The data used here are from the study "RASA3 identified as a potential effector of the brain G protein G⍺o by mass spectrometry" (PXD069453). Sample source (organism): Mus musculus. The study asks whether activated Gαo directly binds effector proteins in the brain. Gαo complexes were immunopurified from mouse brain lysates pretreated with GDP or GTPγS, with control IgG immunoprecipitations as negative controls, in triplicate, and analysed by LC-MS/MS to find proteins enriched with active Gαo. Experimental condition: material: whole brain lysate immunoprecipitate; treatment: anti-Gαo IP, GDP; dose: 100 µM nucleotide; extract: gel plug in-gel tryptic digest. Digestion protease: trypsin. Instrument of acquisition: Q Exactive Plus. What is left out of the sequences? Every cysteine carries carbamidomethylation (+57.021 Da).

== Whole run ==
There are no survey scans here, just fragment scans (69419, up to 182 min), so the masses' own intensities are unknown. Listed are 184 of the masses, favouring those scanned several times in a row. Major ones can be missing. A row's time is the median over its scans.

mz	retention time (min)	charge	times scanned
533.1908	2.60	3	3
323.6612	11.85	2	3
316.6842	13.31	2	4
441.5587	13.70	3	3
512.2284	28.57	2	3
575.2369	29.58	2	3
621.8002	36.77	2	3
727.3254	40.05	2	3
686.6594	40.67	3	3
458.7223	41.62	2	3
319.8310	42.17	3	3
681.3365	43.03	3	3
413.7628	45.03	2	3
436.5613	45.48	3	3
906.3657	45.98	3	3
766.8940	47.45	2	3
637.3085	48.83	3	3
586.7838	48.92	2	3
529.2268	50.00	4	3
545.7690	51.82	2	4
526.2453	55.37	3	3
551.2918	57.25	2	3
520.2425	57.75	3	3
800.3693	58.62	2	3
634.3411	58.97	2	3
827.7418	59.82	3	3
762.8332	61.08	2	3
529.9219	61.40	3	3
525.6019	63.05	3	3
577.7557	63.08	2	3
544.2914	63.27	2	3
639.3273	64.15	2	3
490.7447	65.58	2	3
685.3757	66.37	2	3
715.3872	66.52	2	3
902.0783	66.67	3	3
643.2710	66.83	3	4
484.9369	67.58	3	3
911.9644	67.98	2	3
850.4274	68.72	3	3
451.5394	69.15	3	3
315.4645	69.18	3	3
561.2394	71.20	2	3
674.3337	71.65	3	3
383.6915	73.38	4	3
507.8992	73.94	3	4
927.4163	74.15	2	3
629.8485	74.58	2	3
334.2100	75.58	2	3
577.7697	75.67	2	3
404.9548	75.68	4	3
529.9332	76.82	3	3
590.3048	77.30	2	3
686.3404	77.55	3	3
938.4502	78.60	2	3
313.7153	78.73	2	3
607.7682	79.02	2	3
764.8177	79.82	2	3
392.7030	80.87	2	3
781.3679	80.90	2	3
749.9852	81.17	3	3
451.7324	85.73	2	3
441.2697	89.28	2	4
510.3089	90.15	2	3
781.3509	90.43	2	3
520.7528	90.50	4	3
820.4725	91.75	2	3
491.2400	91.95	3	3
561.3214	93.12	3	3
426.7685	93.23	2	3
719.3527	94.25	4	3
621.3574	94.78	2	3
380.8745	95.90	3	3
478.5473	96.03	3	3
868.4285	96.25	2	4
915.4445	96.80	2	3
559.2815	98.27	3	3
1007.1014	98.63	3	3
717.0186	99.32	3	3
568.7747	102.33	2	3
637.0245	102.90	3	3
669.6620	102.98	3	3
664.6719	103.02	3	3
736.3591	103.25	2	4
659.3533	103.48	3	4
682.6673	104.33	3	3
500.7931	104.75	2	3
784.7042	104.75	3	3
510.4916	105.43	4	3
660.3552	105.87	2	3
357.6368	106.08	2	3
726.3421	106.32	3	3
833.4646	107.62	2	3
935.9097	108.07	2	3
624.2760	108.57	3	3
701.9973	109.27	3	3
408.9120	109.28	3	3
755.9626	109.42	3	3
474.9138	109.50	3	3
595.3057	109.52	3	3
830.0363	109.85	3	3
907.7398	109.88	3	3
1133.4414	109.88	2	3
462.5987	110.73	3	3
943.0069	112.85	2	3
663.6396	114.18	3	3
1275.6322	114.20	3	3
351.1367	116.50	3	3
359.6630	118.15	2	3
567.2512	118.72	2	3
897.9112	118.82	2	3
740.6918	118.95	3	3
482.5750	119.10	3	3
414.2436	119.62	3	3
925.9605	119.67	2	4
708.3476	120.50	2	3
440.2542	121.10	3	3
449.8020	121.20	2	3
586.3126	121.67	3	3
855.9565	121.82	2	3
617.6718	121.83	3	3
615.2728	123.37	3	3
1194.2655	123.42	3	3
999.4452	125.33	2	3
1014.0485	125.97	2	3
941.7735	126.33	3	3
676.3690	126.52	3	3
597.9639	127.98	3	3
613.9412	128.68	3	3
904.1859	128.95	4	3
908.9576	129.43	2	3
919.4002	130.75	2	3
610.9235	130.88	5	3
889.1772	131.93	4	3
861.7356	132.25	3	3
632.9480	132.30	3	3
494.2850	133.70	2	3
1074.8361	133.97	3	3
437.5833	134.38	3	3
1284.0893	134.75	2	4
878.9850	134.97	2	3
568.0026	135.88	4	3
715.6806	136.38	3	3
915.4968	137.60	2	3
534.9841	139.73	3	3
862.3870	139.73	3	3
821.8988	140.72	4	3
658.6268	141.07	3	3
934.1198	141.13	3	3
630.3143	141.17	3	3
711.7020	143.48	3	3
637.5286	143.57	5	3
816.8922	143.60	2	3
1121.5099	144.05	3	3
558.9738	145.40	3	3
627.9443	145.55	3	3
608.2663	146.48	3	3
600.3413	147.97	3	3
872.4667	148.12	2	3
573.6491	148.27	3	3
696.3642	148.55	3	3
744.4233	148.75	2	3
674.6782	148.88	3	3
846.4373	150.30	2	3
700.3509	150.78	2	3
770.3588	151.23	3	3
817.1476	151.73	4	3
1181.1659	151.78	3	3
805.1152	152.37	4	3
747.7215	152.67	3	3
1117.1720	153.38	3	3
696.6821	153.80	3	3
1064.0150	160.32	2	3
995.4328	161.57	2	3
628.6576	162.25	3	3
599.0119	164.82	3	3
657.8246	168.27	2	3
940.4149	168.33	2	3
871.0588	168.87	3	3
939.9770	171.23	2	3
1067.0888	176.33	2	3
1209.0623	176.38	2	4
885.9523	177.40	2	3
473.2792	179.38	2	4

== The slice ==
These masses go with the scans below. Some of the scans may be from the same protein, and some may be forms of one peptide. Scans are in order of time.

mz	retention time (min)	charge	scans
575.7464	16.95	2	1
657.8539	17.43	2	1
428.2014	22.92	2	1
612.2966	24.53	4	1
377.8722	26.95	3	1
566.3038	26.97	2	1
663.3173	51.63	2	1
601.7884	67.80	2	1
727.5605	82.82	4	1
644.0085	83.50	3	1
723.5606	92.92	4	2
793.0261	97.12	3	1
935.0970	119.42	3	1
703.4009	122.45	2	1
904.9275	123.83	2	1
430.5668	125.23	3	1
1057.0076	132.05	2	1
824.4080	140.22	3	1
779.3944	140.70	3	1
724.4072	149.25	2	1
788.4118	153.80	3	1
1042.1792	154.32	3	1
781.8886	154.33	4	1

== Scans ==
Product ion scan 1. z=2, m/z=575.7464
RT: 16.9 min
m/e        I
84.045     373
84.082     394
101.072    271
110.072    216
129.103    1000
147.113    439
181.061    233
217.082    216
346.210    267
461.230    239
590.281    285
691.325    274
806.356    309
Peaks accounted for:
147.113	y1 +K
346.210	y3 +AQ
590.281	y5 +ED
691.325	y6 +T
806.356	y7 +D
129.103	y1-18
101.072	a1
217.082	int(DT)
84.045	immonium E-18
84.082	immonium K-17
Proposed peptides:
  QDTDTEDAQK (firm, 99%)
Protein: Neurabin-1 (Ppp1r9a, H3BJD6)

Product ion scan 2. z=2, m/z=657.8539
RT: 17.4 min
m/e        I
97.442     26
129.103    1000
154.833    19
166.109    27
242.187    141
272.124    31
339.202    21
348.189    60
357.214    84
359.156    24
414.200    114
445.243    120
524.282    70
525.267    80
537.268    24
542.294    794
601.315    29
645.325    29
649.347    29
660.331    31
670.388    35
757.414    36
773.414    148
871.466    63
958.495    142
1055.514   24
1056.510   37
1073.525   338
Peaks accounted for:
348.189	y3 +SNK
445.243	y4 +P
542.294	y5 +P
670.388	y6 +K
757.414	y7 +S
871.466	y8 +N
958.495	y9 +S
1073.525	y10 +D
537.268	y10(2+)
601.315	y11(2+) +K
242.187	b2 +LK
357.214	b3 +D
645.325	b6 +SNS
773.414	b7 +K
129.103	y1-18
524.282	y5-18
525.267	y5-17
1055.514	y10-18
1056.510	y10-17
339.202	b3-18
649.347	precursor-17(2+)
Proposed peptides:
  LKDSNSKPPSNK (firm, 99%)
Protein: Neurabin-1 (Ppp1r9a, H3BJD6)

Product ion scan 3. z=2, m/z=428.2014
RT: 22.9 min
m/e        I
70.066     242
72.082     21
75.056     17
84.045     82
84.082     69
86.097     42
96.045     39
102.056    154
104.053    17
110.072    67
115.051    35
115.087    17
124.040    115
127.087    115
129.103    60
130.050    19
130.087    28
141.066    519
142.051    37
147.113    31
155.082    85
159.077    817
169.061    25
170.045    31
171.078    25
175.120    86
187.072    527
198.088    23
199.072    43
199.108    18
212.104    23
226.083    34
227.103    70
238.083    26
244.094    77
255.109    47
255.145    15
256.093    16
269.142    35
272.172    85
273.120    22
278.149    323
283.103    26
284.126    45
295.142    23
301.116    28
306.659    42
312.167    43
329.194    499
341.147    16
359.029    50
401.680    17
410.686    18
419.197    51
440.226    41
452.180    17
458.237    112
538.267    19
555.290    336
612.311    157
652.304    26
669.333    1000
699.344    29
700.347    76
Peaks accounted for:
175.120	y1 +R
458.237	y4 +GPE
555.290	y5 +P
278.149	y5(2+)
612.311	y6 +G
306.659	y6(2+)
244.094	b2 +QD
301.116	b3 +G
440.226	y4-18
538.267	y5-17
269.142	y5-18(2+)
226.083	b2-18
283.103	b3-18
273.120	a3
419.197	precursor-18(2+)
212.104	int(GPG)
284.126	int(GPE)
70.066	immonium P
84.045	immonium E-18
102.056	immonium E
Proposed peptides:
  QDGPGPER (fair, 80%)
Protein: Myogenesis-regulating glycosidase (Myorg, Q69ZQ1), if the peptide is right

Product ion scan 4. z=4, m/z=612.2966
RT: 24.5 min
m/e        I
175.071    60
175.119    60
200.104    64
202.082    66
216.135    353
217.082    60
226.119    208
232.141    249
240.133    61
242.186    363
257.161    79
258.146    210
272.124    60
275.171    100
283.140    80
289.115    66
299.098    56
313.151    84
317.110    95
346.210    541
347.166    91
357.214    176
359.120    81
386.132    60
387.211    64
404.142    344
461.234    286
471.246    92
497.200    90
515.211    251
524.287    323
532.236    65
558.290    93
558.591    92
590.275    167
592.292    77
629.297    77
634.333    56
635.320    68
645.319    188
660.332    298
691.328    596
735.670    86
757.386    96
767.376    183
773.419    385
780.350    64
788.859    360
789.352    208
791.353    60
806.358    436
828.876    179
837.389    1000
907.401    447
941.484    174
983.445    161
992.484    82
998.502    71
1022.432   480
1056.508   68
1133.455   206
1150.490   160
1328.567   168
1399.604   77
Against scan 2, the neutral mass is about 1131.46 Da heavier. Recurring here: that scan's b2, b3, b6 and b7.
Peaks accounted for:
275.171	y2 +QK
346.210	y3 +A
461.234	y4 +D
590.275	y5 +E
691.328	y6 +T
806.358	y7 +D
907.401	y8 +T
1022.432	y9 +D
1150.490	y10 +Q
788.859	y14(2+)
837.389	y15(2+) +P
558.591	y15(3+)
735.670	y20(3+)
242.186	b2 +LK
357.214	b3 +D
558.290	b5 +SN
645.319	b6 +S
773.419	b7 +K
387.211	b7(2+)
257.161	y2-18
258.146	y2-17
1133.455	y10-17
780.350	y14-17(2+)
828.876	y15-17(2+)
200.104	int(AQ)
202.082	int(SN)
216.135	int(SK)
217.082	int(DT)
289.115	int(SNS)
299.098	int(DSN-18)
317.110	int(DSN)
404.142	int(DSNS)
524.287	int(PPSNK)
Proposed peptides:
  LKDSNSKPPSNKQDTDTEDAQK (firm, 99%)
Protein: Neurabin-1 (Ppp1r9a, H3BJD6)

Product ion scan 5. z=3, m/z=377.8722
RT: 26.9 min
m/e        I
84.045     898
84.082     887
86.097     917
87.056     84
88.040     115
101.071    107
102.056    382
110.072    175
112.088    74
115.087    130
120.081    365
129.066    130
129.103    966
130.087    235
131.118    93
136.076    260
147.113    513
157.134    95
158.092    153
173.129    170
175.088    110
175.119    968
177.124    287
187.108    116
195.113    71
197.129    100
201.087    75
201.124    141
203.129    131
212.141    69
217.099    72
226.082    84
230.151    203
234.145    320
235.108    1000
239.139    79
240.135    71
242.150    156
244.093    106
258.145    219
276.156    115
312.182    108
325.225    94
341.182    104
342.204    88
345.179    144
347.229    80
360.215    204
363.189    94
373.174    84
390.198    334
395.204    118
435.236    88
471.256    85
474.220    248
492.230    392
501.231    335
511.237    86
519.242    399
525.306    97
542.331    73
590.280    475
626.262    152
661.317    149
Peaks accounted for:
147.113	y1 +K
276.156	y2 +E
390.198	y3 +N
519.242	y4 +E
590.280	y5 +A
661.317	y6 +A
230.151	b2 +TK
542.331	b5 +LQA
129.103	y1-18
130.087	y1-17
258.145	y2-18
373.174	y3-17
501.231	y4-18
212.141	b2-18
325.225	b3-18
525.306	b5-17
84.045	immonium E-18
84.082	immonium K-17
86.097	immonium L/I
87.056	immonium N
101.071	immonium Q
102.056	immonium E
Proposed peptides:
  TKLQAAENEK (firm, 99%)
Protein: Neurabin-1 (Ppp1r9a, H3BJD6)

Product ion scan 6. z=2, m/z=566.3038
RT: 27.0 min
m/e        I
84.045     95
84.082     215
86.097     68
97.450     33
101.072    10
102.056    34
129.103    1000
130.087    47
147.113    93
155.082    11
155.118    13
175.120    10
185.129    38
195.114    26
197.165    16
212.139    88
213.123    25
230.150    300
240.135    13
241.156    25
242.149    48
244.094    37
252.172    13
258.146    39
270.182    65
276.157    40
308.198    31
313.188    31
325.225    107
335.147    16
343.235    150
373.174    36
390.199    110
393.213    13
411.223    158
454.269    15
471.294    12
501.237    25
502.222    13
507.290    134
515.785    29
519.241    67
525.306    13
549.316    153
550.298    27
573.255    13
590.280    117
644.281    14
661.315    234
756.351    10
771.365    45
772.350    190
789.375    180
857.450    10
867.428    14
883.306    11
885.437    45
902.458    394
Same neutral mass as scan 5, in a different charge state and at about the same time. The peaks in common include scan 5's b2, y1, y2, y3, y4, y5 and y6.
Peaks accounted for:
147.113	y1 +K
276.157	y2 +E
390.199	y3 +N
519.241	y4 +E
590.280	y5 +A
661.315	y6 +A
789.375	y7 +Q
902.458	y8 +L
515.785	y9(2+) +K
230.150	b2 +TK
343.235	b3 +L
471.294	b4 +Q
129.103	y1-18
130.087	y1-17
258.146	y2-18
373.174	y3-17
501.237	y4-18
573.255	y5-17
771.365	y7-18
772.350	y7-17
885.437	y8-17
212.139	b2-18
213.123	b2-17
325.225	b3-18
454.269	b4-17
525.306	b5-17
242.149	int(LQ)
244.094	int(EN)
313.188	int(LQA)
84.045	immonium E-18
84.082	immonium K-17
86.097	immonium L/I
101.072	immonium Q
102.056	immonium E
Proposed peptides:
  TKLQAAENEK (firm, 99%)
Protein: Neurabin-1 (Ppp1r9a, H3BJD6)

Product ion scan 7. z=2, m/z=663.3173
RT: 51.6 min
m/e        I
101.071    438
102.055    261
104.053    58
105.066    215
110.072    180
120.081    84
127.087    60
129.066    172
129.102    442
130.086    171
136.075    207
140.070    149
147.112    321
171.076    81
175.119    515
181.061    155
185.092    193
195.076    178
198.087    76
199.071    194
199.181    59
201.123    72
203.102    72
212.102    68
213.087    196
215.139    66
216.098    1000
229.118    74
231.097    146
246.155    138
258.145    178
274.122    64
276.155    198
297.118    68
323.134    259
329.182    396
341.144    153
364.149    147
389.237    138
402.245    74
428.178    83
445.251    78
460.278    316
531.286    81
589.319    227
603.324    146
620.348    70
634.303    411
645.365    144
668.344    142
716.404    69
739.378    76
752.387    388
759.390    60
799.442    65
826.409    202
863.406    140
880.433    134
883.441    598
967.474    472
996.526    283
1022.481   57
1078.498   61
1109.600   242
Peaks accounted for:
147.112	y1 +K
276.155	y2 +E
389.237	y3 +L
460.278	y4 +A
589.319	y5 +Q(+0.98)
752.387	y6 +Y
880.433	y7 +Q
967.474	y8 +S
231.097	b2 +ET
129.102	y1-18
130.086	y1-17
258.145	y2-18
863.406	y7-17
1078.498	y9-17
213.087	b2-18
341.144	b3-18
428.178	b4-18
102.055	a1
203.102	a2
364.149	int(YQ(+0.98)A)
101.071	immonium Q
136.075	immonium Y
Proposed peptides:
  ETQSQYQ(+0.98)ALEK (firm, 99%)
Protein: Neurabin-1 (Ppp1r9a, H3BJD6)

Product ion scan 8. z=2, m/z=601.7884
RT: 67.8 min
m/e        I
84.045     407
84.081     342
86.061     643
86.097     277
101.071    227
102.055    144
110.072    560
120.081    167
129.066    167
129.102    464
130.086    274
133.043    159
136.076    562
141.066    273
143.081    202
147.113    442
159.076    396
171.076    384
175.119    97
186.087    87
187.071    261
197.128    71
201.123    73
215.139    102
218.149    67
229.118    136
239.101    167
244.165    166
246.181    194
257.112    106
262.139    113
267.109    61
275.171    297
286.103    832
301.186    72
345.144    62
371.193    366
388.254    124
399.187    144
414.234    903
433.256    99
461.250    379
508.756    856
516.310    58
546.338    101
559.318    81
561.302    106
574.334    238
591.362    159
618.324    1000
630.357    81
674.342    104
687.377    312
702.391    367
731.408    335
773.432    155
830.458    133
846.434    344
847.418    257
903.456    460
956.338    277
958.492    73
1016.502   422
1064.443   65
Peaks accounted for:
147.113	y1 +K
246.181	y2 +V
630.357	y6
143.081	b2 +AA
129.102	y1-18
130.086	y1-17
84.045	immonium E-18
84.081	immonium K-17
102.055	immonium E
Proposed peptides:
  AAAM(+15.99)PDSPAEVK (speculative, 25%)
  GSSD(-18.01)SLDSLSPR (speculative, 10%)

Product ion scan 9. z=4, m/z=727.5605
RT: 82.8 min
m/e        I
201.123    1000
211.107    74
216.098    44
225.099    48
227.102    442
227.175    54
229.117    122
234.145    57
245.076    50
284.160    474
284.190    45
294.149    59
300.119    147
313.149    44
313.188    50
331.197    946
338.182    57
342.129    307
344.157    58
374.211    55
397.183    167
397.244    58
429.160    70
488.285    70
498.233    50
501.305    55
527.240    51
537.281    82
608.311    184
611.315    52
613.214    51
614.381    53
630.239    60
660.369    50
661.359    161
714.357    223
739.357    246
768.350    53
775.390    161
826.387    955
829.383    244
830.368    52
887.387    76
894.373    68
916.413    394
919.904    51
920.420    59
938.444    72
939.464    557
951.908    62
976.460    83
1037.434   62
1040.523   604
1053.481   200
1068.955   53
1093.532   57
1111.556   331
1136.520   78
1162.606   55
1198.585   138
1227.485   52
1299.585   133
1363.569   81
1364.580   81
Peaks accounted for:
338.182	y2 +YR
714.357	y5 +YNV
829.383	y6 +D
916.413	y7 +S
1053.481	y8 +H
527.240	y8(2+)
1363.569	y10 +YM(+15.99)
887.387	y14(2+)
951.908	y15(2+) +E
1068.955	y17(2+) +SF
229.117	b2 +EV
919.904	y15-64(2+)
211.107	b2-18
1227.485	b21-17(2+)
201.123	a2
342.129	int(PED)
429.160	int(PEDS)
630.239	int(PEDSNS)
1364.580	y10+i
Proposed peptides:
  EVPEDSNSFESSHVYM(+15.99)HSDYNVYR (good, 90%)
Protein: Neurabin-1 (Ppp1r9a, H3BJD6)
Likely also present: AGAGSATLSMAYAGAR, 2+, precursor 727.86. Ions: b5 344.157, y5 537.281, y6 608.311, y7 739.357, y8 826.387, y10 1040.523, y11 1111.556, y12 1198.585

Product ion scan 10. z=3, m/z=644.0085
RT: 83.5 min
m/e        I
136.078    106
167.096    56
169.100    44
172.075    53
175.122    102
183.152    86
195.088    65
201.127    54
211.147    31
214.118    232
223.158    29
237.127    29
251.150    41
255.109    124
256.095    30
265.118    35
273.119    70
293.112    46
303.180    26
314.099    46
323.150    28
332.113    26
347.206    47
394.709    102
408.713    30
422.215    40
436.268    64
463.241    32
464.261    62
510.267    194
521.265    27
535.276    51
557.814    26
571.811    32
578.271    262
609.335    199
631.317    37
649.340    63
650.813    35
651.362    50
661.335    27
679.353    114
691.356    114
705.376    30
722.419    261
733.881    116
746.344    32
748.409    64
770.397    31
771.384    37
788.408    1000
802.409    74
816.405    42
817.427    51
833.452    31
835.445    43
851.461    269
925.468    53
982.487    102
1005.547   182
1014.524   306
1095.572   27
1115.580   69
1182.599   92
Peaks accounted for:
175.122	y1 +R
303.180	y3 +GA
578.271	y6 +GMS
691.356	y7 +I
788.408	y8 +P
394.709	y8(2+)
925.468	y9 +H
463.241	y9(2+)
982.487	y10 +G
1095.572	y11 +L
1182.599	y12 +S
733.881	y16(2+)
802.409	y17(2+) +H
535.276	y17(3+)
214.118	b2 +VN
464.261	b4 +IH
649.340	b7 +GGA
748.409	b8 +V
835.445	b9 +S
1005.547	b11 +LG
571.811	b12(2+) +H
770.397	y8-18
771.384	y8-17
817.427	b9-18
436.268	a4
195.088	int(HG)
251.150	int(IH)
422.215	int(NIHG)
Proposed peptides:
  VNIHGGAVSLGHPIGMSGAR (firm, 99%)
Protein: Acetyl-CoA acetyltransferase, mitochondrial (Acat1, Q8QZT1)

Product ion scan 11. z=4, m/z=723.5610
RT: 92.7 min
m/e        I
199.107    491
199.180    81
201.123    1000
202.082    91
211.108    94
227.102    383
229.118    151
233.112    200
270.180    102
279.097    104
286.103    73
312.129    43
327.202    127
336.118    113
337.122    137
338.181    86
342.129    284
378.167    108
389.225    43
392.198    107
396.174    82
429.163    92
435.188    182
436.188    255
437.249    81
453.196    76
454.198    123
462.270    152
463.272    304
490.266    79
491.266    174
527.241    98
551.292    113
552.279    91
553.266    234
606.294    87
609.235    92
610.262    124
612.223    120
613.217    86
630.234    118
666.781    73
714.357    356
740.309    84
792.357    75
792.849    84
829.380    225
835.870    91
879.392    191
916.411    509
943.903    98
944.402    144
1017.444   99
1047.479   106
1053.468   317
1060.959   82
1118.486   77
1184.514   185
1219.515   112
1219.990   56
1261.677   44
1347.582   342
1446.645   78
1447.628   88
Relative to scan 9, the neutral mass is about 16.00 Da lighter. The peaks in common include that scan's b2, y2, y5, y6, y7, y8 and y8(2+). Moved by the same mass, divided by the ion's charge: scan 9's y10 to 1347.582, y14(2+) to 879.392, y15(2+) to 943.903, y17(2+) to 1060.959.
Peaks accounted for:
338.181	y2 +YR
437.249	y3 +V
551.292	y4 +N
714.357	y5 +Y
829.380	y6 +D
916.411	y7 +S
1053.468	y8 +H
527.241	y8(2+)
1184.514	y9 +M
1347.582	y10 +Y
1446.645	y11 +V
792.357	y12(2+) +H
835.870	y13(2+) +S
879.392	y14(2+) +S
943.903	y15(2+) +E
1017.444	y16(2+) +F
1060.959	y17(2+) +S
229.118	b2 +EV
211.108	b2-18
201.123	a2
199.107	int(PE-28)
202.082	int(SN)
227.102	int(PE)
279.097	int(DY)
312.129	int(SSH)
342.129	int(PED)
429.163	int(PEDS)
630.234	int(PEDSNS)
944.402	y15(2+)+i
Proposed peptides:
  EVPEDSNSFESSHVYMHSDYNVYR (firm, 99%)
Protein: Neurabin-1 (Ppp1r9a, H3BJD6)

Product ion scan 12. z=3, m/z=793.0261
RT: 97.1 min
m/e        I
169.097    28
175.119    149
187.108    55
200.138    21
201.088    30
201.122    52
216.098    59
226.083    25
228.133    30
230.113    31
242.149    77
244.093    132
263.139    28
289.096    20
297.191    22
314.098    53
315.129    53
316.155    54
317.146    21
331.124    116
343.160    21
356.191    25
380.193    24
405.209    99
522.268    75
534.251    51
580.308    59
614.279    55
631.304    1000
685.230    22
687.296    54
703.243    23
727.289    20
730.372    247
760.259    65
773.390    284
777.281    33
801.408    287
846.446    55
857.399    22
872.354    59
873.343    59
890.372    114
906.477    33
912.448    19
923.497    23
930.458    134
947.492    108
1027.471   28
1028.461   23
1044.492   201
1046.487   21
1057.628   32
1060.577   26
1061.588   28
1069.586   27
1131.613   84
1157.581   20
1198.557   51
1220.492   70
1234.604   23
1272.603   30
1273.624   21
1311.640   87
Peaks accounted for:
175.119	y1 +R
405.209	y3 +TE
534.251	y4 +E
631.304	y5 +P
316.155	y5(2+)
730.372	y6 +V
801.408	y7 +A
930.458	y8 +E
1044.492	y9 +N
1157.581	y10 +L
1272.603	y11 +D
230.113	b2 +QT
317.146	b3 +S
777.281	b7
890.372	b8 +L
1220.492	b11 +SQD
614.279	y5-17
912.448	y8-18
1027.471	y9-17
703.243	b6-17
760.259	b7-17
872.354	b8-18
873.343	b8-17
200.138	int(LN-28)
201.088	int(EA)
201.122	int(LS)
216.098	int(SQ)
228.133	int(LN)
244.093	int(QD)
289.096	int(CQ)
315.129	int(NEA)
331.124	int(SQD)
343.160	int(DLN)
Proposed peptides:
  QTSCQDGLSQDLNEAVPETER (firm, 99%)
Protein: Neurabin-1 (Ppp1r9a, H3BJD6)

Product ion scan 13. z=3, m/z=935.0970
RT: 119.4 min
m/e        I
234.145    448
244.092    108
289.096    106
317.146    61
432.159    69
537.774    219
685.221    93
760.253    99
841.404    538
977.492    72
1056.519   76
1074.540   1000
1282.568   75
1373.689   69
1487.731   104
Peaks accounted for:
234.145	y2 +SK
977.492	y8
1074.540	y9 +P
537.774	y9(2+)
1373.689	y12 +EAV
1487.731	y13 +N
760.253	b7
685.221	b6-18
244.092	int(QD)
289.096	int(CQ)
Proposed peptides:
  (-17.03)-QTSCQDGLSQDLNEAVPETERLDSK (good, 90%)
Protein: Neurabin-1 (Ppp1r9a, H3BJD6)

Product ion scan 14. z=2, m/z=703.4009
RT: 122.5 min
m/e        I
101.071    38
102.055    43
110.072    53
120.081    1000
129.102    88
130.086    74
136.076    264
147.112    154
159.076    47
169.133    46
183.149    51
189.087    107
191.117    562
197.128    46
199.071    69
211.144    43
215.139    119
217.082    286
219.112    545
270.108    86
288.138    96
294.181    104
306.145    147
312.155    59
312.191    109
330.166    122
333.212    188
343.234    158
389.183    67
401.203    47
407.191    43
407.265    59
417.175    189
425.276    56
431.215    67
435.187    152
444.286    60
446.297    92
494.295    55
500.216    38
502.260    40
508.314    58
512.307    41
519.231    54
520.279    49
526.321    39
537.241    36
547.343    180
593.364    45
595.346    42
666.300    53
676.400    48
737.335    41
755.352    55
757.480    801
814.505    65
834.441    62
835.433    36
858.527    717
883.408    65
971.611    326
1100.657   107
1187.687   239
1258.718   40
Peaks accounted for:
147.112	y1 +K
333.212	y3 +SV
446.297	y4 +I
547.343	y5 +T
757.480	y7 +PI
858.527	y8 +T
971.611	y9 +I
1100.657	y10 +E
1187.687	y11 +S
1258.718	y12 +A
219.112	b2 +FA
306.145	b3 +S
435.187	b4 +E
129.102	y1-18
130.086	y1-17
417.175	b4-18
191.117	a2
407.191	a4
159.076	int(AS)
183.149	int(PI-28)
189.087	int(SE-28)
197.128	int(IT-18)
199.071	int(SE-18)
211.144	int(PI)
215.139	int(IT)
217.082	int(SE)
294.181	int(ITP-18)
312.155	int(SEI-18)
312.191	int(ITP)
330.166	int(SEI)
401.203	int(ASEI)
425.276	int(ITPI)
431.215	int(SEIT)
512.307	int(PITIS)
102.055	immonium E
120.081	immonium F
Proposed peptides:
  FASEITPITISVK (firm, 99%)
Protein: Acetyl-CoA acetyltransferase, mitochondrial (Acat1, Q8QZT1)

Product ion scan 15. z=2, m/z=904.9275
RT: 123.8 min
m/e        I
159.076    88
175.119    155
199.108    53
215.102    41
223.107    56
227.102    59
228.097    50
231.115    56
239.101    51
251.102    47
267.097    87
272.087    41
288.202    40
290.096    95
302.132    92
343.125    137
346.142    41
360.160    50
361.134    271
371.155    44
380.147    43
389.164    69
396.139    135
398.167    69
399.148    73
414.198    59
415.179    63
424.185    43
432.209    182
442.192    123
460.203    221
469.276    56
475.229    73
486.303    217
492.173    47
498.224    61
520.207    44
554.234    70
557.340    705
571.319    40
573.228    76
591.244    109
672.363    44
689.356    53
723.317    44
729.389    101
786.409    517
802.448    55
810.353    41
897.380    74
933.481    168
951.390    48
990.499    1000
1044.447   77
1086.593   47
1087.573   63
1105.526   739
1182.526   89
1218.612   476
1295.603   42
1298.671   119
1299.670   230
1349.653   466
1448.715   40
Peaks accounted for: no assignments
Proposed peptides: none found

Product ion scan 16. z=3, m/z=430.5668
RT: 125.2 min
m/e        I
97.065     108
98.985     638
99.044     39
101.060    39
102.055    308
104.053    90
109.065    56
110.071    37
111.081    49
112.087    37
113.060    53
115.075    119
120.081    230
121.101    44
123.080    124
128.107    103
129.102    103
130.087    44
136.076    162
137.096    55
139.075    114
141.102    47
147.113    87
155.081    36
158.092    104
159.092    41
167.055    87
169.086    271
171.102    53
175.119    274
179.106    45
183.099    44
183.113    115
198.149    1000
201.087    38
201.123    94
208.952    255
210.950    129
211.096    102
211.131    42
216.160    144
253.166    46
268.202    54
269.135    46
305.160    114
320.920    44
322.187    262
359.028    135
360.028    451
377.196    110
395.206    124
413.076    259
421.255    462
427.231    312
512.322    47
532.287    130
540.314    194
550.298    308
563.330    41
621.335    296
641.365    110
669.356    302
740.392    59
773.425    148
Peaks accounted for:
175.119	y1 +R
322.187	y2 +F
421.255	y3 +V
211.131	y3(2+)
550.298	y4 +E
621.335	y5 +A
427.231	b3 +(+42.01)-IRD
540.314	b4 +L
669.356	b5 +E
740.392	b6 +A
158.092	y1-17
305.160	y2-17
532.287	y4-18
128.107	a1
512.322	a4
641.365	a5
102.055	immonium E
112.087	immonium R-17
120.081	immonium F
Proposed peptides:
  (+42.01)-IRDLEAEVFR (tentative, 55%)
Protein: Neurabin-1 (Ppp1r9a, H3BJD6), if the peptide is right

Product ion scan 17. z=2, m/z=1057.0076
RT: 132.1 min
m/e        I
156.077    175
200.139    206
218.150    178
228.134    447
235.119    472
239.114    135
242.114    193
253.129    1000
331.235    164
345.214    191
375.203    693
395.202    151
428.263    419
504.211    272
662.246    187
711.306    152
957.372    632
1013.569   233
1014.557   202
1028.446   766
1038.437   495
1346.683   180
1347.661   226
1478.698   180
Peaks accounted for:
218.150	y2 +AK
331.235	y3 +I
1013.569	y10
228.134	b2 +NL
375.203	b3 +F
200.139	a2
Proposed peptides:
  NLFMQMGM(+15.99)EPSENAAIIAK as its M+2 isotope (fair, 65%)
  NLFMQM(+15.99)GMEPSENAAIIAK as its M+2 isotope (speculative, 15%)
  NLFMQMGM(+15.99)EPSEN(+0.98)AAIIAK as its M+1 isotope (speculative, 5%)
Protein: Neurabin-1 (Ppp1r9a, H3BJD6)

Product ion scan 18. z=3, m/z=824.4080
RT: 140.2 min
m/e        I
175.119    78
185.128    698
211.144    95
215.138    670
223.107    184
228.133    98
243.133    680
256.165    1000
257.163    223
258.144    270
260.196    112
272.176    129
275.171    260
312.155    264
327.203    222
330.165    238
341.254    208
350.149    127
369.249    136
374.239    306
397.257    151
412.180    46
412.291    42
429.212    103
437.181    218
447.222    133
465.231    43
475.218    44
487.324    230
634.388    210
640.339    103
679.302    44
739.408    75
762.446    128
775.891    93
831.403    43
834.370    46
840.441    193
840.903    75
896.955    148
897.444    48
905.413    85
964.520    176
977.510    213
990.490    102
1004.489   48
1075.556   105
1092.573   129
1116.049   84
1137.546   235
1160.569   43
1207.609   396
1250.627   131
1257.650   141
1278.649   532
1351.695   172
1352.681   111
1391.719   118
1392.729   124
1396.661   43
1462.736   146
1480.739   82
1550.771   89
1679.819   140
Peaks accounted for:
260.196	y2 +LK
397.257	y3 +H
640.339	y5 +NE
739.408	y6 +V
977.510	y8 +HT
1137.546	y9 +C
1250.627	y10 +L
1550.771	y13 +AQT
775.891	y13(2+)
1679.819	y14 +E
896.955	y15(2+) +I
243.133	b2 +LE
330.165	b3 +S
679.302	b5 +YW
831.403	y14-18(2+)
312.155	b3-18
475.218	b4-18
215.138	a2
429.212	int(WIE)
437.181	int(SYW)
Proposed peptides:
  LESYWIEAQTLCHTVNEHLK (firm, 99%)
Protein: Neurabin-1 (Ppp1r9a, H3BJD6)

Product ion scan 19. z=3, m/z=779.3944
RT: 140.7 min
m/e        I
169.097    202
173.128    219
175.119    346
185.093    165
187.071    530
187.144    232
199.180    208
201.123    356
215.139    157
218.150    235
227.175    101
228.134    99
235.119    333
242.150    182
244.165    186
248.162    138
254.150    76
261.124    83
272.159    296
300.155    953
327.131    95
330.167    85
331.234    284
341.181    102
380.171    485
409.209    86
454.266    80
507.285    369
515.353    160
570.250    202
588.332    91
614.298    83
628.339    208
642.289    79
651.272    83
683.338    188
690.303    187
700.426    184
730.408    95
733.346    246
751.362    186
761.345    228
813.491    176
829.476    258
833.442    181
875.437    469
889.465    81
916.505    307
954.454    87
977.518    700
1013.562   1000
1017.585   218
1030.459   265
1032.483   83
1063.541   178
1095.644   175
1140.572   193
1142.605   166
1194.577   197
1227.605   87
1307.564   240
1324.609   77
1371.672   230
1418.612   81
Peaks accounted for:
218.150	y2 +AK
331.234	y3 +I
515.353	y5 +AI
829.476	y8 +ENA
916.505	y9 +S
1013.562	y10 +P
507.285	y10(2+)
1142.605	y11 +E
1063.541	b9
1194.577	b10 +M
201.123	y2-17
570.250	int(PSENAA)
Proposed peptides:
  IKNLFMQMGMEPSENAAIIAK (good, 90%)
Protein: Neurabin-1 (Ppp1r9a, H3BJD6)

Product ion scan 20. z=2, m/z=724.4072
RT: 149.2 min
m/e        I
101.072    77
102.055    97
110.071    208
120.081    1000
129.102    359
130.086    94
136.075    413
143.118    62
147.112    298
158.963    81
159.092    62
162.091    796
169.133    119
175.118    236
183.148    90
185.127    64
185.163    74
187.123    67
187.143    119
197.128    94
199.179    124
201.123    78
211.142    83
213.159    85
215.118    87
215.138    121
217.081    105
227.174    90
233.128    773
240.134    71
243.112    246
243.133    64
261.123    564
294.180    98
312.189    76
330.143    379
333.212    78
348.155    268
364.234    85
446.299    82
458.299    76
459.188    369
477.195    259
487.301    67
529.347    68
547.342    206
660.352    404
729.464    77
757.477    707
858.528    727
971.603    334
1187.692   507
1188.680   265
Against scan 14, the neutral mass is about 42.01 Da heavier. Recurring here: scan 14's y1, y3, y4, y5, y7, y8, y9 and y11. Shifted by that mass: that scan's b2 to 261.123, b3 to 348.155, b4 to 477.195.
Peaks accounted for:
147.112	y1 +K
333.212	y3 +SV
446.299	y4 +I
547.342	y5 +T
757.477	y7 +PI
858.528	y8 +T
971.603	y9 +I
1187.692	y11 +SE
261.123	b2 +(+42.01)-FA
348.155	b3 +S
477.195	b4 +E
129.102	y1-18
130.086	y1-17
243.112	b2-18
330.143	b3-18
459.188	b4-18
162.091	a1
233.128	a2
183.148	int(PI-28)
187.143	int(IT-28)
197.128	int(IT-18)
201.123	int(IS)
211.142	int(PI)
215.138	int(IT)
217.081	int(SE)
243.133	int(EI)
294.180	int(ITP-18)
312.189	int(ITP)
102.055	immonium E
120.081	immonium F
Proposed peptides:
  (+42.01)-FASEITPITISVK (good, 85%)
Protein: Acetyl-CoA acetyltransferase, mitochondrial (Acat1, Q8QZT1)

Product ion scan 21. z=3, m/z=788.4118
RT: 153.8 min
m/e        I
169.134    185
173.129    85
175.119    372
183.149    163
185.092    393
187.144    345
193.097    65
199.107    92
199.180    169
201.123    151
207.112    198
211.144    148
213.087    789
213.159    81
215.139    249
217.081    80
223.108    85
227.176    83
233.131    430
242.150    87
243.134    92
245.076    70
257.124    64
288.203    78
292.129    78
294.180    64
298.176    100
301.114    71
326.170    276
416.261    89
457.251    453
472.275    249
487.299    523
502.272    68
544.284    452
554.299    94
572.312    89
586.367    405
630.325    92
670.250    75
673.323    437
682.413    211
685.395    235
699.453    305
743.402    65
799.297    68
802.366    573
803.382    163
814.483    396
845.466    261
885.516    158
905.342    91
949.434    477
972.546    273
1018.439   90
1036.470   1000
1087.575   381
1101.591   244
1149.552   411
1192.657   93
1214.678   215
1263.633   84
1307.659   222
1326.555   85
Peaks accounted for:
175.119	y1 +R
457.251	y4 +PQG
544.284	y5 +S
673.323	y6 +E
802.366	y7 +E
949.434	y8 +F
1036.470	y9 +S
1149.552	y10 +L
472.275	b4
682.413	b6 +PL
1101.591	b9 +YQQ
1214.678	b10 +L
630.325	int(PLYQQ)
743.402	int(PLYQQL)
Proposed peptides:
  KTLEPLYQQLLSFEESPQGR (firm, 99%)
Protein: Regulating synaptic membrane exocytosis protein 2 (Rims2, Q9EQZ7)

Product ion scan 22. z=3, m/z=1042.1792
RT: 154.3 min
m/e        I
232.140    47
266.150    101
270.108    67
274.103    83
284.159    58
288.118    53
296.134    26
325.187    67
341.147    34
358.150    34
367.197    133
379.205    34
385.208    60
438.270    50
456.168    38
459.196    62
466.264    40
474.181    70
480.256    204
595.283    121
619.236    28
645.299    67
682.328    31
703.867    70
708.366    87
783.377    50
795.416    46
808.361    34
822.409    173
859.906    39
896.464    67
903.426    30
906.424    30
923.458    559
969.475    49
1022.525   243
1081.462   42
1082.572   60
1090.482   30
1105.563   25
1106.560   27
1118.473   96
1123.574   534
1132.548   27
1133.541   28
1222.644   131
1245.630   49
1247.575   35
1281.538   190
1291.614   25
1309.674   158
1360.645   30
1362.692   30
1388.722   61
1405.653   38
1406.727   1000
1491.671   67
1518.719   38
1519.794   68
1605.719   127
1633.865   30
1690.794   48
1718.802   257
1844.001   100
Peaks accounted for:
232.140	y2 +GR
379.205	y3 +F
480.256	y4 +T
595.283	y5 +D
708.366	y6 +L
822.409	y7 +N
923.458	y8 +T
1022.525	y9 +V
1123.574	y10 +T
1222.644	y11 +V
1309.674	y12 +S
1406.727	y13 +P
703.867	y13(2+)
1633.865	y15 +NL
1844.001	y17 +PL
288.118	b3 +AES
474.181	b5 +AD
1118.473	b11
1281.538	b12 +Y
1491.671	b14 +PL
1605.719	b15 +N
1718.802	b16 +L
859.906	b16(2+)
906.424	y8-17
1105.563	y10-18
1388.722	y13-18
1518.719	y28-17(2+)
270.108	b3-18
341.147	b4-18
456.168	b5-18
619.236	b6-18
1090.482	a11
266.150	int(PSV-18)
274.103	int(SAD)
284.159	int(PSV)
296.134	int(TGH)
325.187	int(PLN)
358.150	int(GHY)
385.208	int(PSVT)
438.270	int(PLNL)
459.196	int(TGHY)
1106.560	y10-18+i
Proposed peptides:
  AESADYSVTGHYPLNLPSVTVTNLDTFGR (firm, 99%)
Protein: Neurabin-1 (Ppp1r9a, H3BJD6)

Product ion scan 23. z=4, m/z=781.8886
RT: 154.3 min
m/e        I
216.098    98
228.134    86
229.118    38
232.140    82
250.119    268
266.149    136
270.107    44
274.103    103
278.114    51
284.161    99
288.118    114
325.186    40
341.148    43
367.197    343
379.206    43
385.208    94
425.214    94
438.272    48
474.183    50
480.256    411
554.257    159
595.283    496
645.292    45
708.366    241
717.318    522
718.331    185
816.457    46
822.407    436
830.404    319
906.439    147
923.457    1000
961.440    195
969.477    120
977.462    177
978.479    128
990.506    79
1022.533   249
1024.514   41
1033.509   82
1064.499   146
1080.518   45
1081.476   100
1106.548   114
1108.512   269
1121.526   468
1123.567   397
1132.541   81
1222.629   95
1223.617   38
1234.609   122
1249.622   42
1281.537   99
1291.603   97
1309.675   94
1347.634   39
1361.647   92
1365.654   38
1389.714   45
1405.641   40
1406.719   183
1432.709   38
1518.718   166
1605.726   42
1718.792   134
The same neutral mass as scan 22, in a different charge state and at about the same time. The peaks in common include scan 22's y6, y7, y8, y9, y10, y11, y12 and y13.
Peaks accounted for:
232.140	y2 +GR
379.206	y3 +F
480.256	y4 +T
595.283	y5 +D
708.366	y6 +L
822.407	y7 +N
923.457	y8 +T
1022.533	y9 +V
1123.567	y10 +T
1222.629	y11 +V
1309.675	y12 +S
1406.719	y13 +P
288.118	b3 +AES
474.183	b5 +AD
1281.537	b12
1605.726	b15 +PLN
1718.792	b16 +L
906.439	y8-17
1106.548	y10-17
1389.714	y13-17
1518.718	y28-17(2+)
270.107	b3-18
341.148	b4-18
216.098	int(TN)
228.134	int(LN)
229.118	int(LD)
266.149	int(PSV-18)
274.103	int(SAD)
284.161	int(PSV)
325.186	int(PLN)
385.208	int(PSVT)
438.272	int(PLNL)
Proposed peptides:
  AESADYSVTGHYPLNLPSVTVTNLDTFGR (firm, 99%)
Protein: Neurabin-1 (Ppp1r9a, H3BJD6)

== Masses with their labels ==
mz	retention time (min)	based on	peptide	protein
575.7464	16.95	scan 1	QDTDTEDAQK	Ppp1r9a
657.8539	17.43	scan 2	LKDSNSKPPSNK	Ppp1r9a
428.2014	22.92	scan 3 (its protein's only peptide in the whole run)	QDGPGPER (uncertain)	Myorg, if the peptide is right (rests on one peptide)
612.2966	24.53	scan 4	LKDSNSKPPSNKQDTDTEDAQK	Ppp1r9a
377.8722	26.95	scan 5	TKLQAAENEK	Ppp1r9a
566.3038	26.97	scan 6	TKLQAAENEK	Ppp1r9a
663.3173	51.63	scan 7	ETQSQYQ(+0.98)ALEK	Ppp1r9a
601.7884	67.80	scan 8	AAAM(+15.99)PDSPAEVK (only a guess)	-
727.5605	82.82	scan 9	EVPEDSNSFESSHVYM(+15.99)HSDYNVYR	Ppp1r9a
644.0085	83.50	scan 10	VNIHGGAVSLGHPIGMSGAR	Acat1
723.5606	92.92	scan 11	EVPEDSNSFESSHVYMHSDYNVYR	Ppp1r9a
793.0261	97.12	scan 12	QTSCQDGLSQDLNEAVPETER	Ppp1r9a
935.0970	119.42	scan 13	(-17.03)-QTSCQDGLSQDLNEAVPETERLDSK	Ppp1r9a
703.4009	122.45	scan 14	FASEITPITISVK	Acat1
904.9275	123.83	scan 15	unknown	-
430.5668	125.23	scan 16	(+42.01)-IRDLEAEVFR (uncertain)	Ppp1r9a, if the peptide is right
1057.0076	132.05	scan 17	NLFMQMGM(+15.99)EPSENAAIIAK as its M+2 isotope (modification uncertain)	Ppp1r9a
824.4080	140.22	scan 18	LESYWIEAQTLCHTVNEHLK	Ppp1r9a
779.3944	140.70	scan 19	IKNLFMQMGMEPSENAAIIAK	Ppp1r9a
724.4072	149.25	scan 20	(+42.01)-FASEITPITISVK	Acat1
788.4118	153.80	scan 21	KTLEPLYQQLLSFEESPQGR	Rims2
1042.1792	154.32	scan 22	AESADYSVTGHYPLNLPSVTVTNLDTFGR	Ppp1r9a
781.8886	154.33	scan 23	AESADYSVTGHYPLNLPSVTVTNLDTFGR	Ppp1r9a

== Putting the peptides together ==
- Scans 1, 2, 4, 5, 6, 7, 9, 11, 12, 13, 17, 18, 19, 22 and 23: 12 peptides of Neurabin-1 (Ppp1r9a, H3BJD6). These scans cover residues 66-86, 223-273, 383-406, 700-709, 733-763 and 858-882 of its 1292 residues. Scan 16 may belong here too.
- Scans 10, 14 and 20: 2 peptides of Acetyl-CoA acetyltransferase, mitochondrial (Acat1, Q8QZT1). These scans cover residues 228-240 and 371-390 of its 424 residues.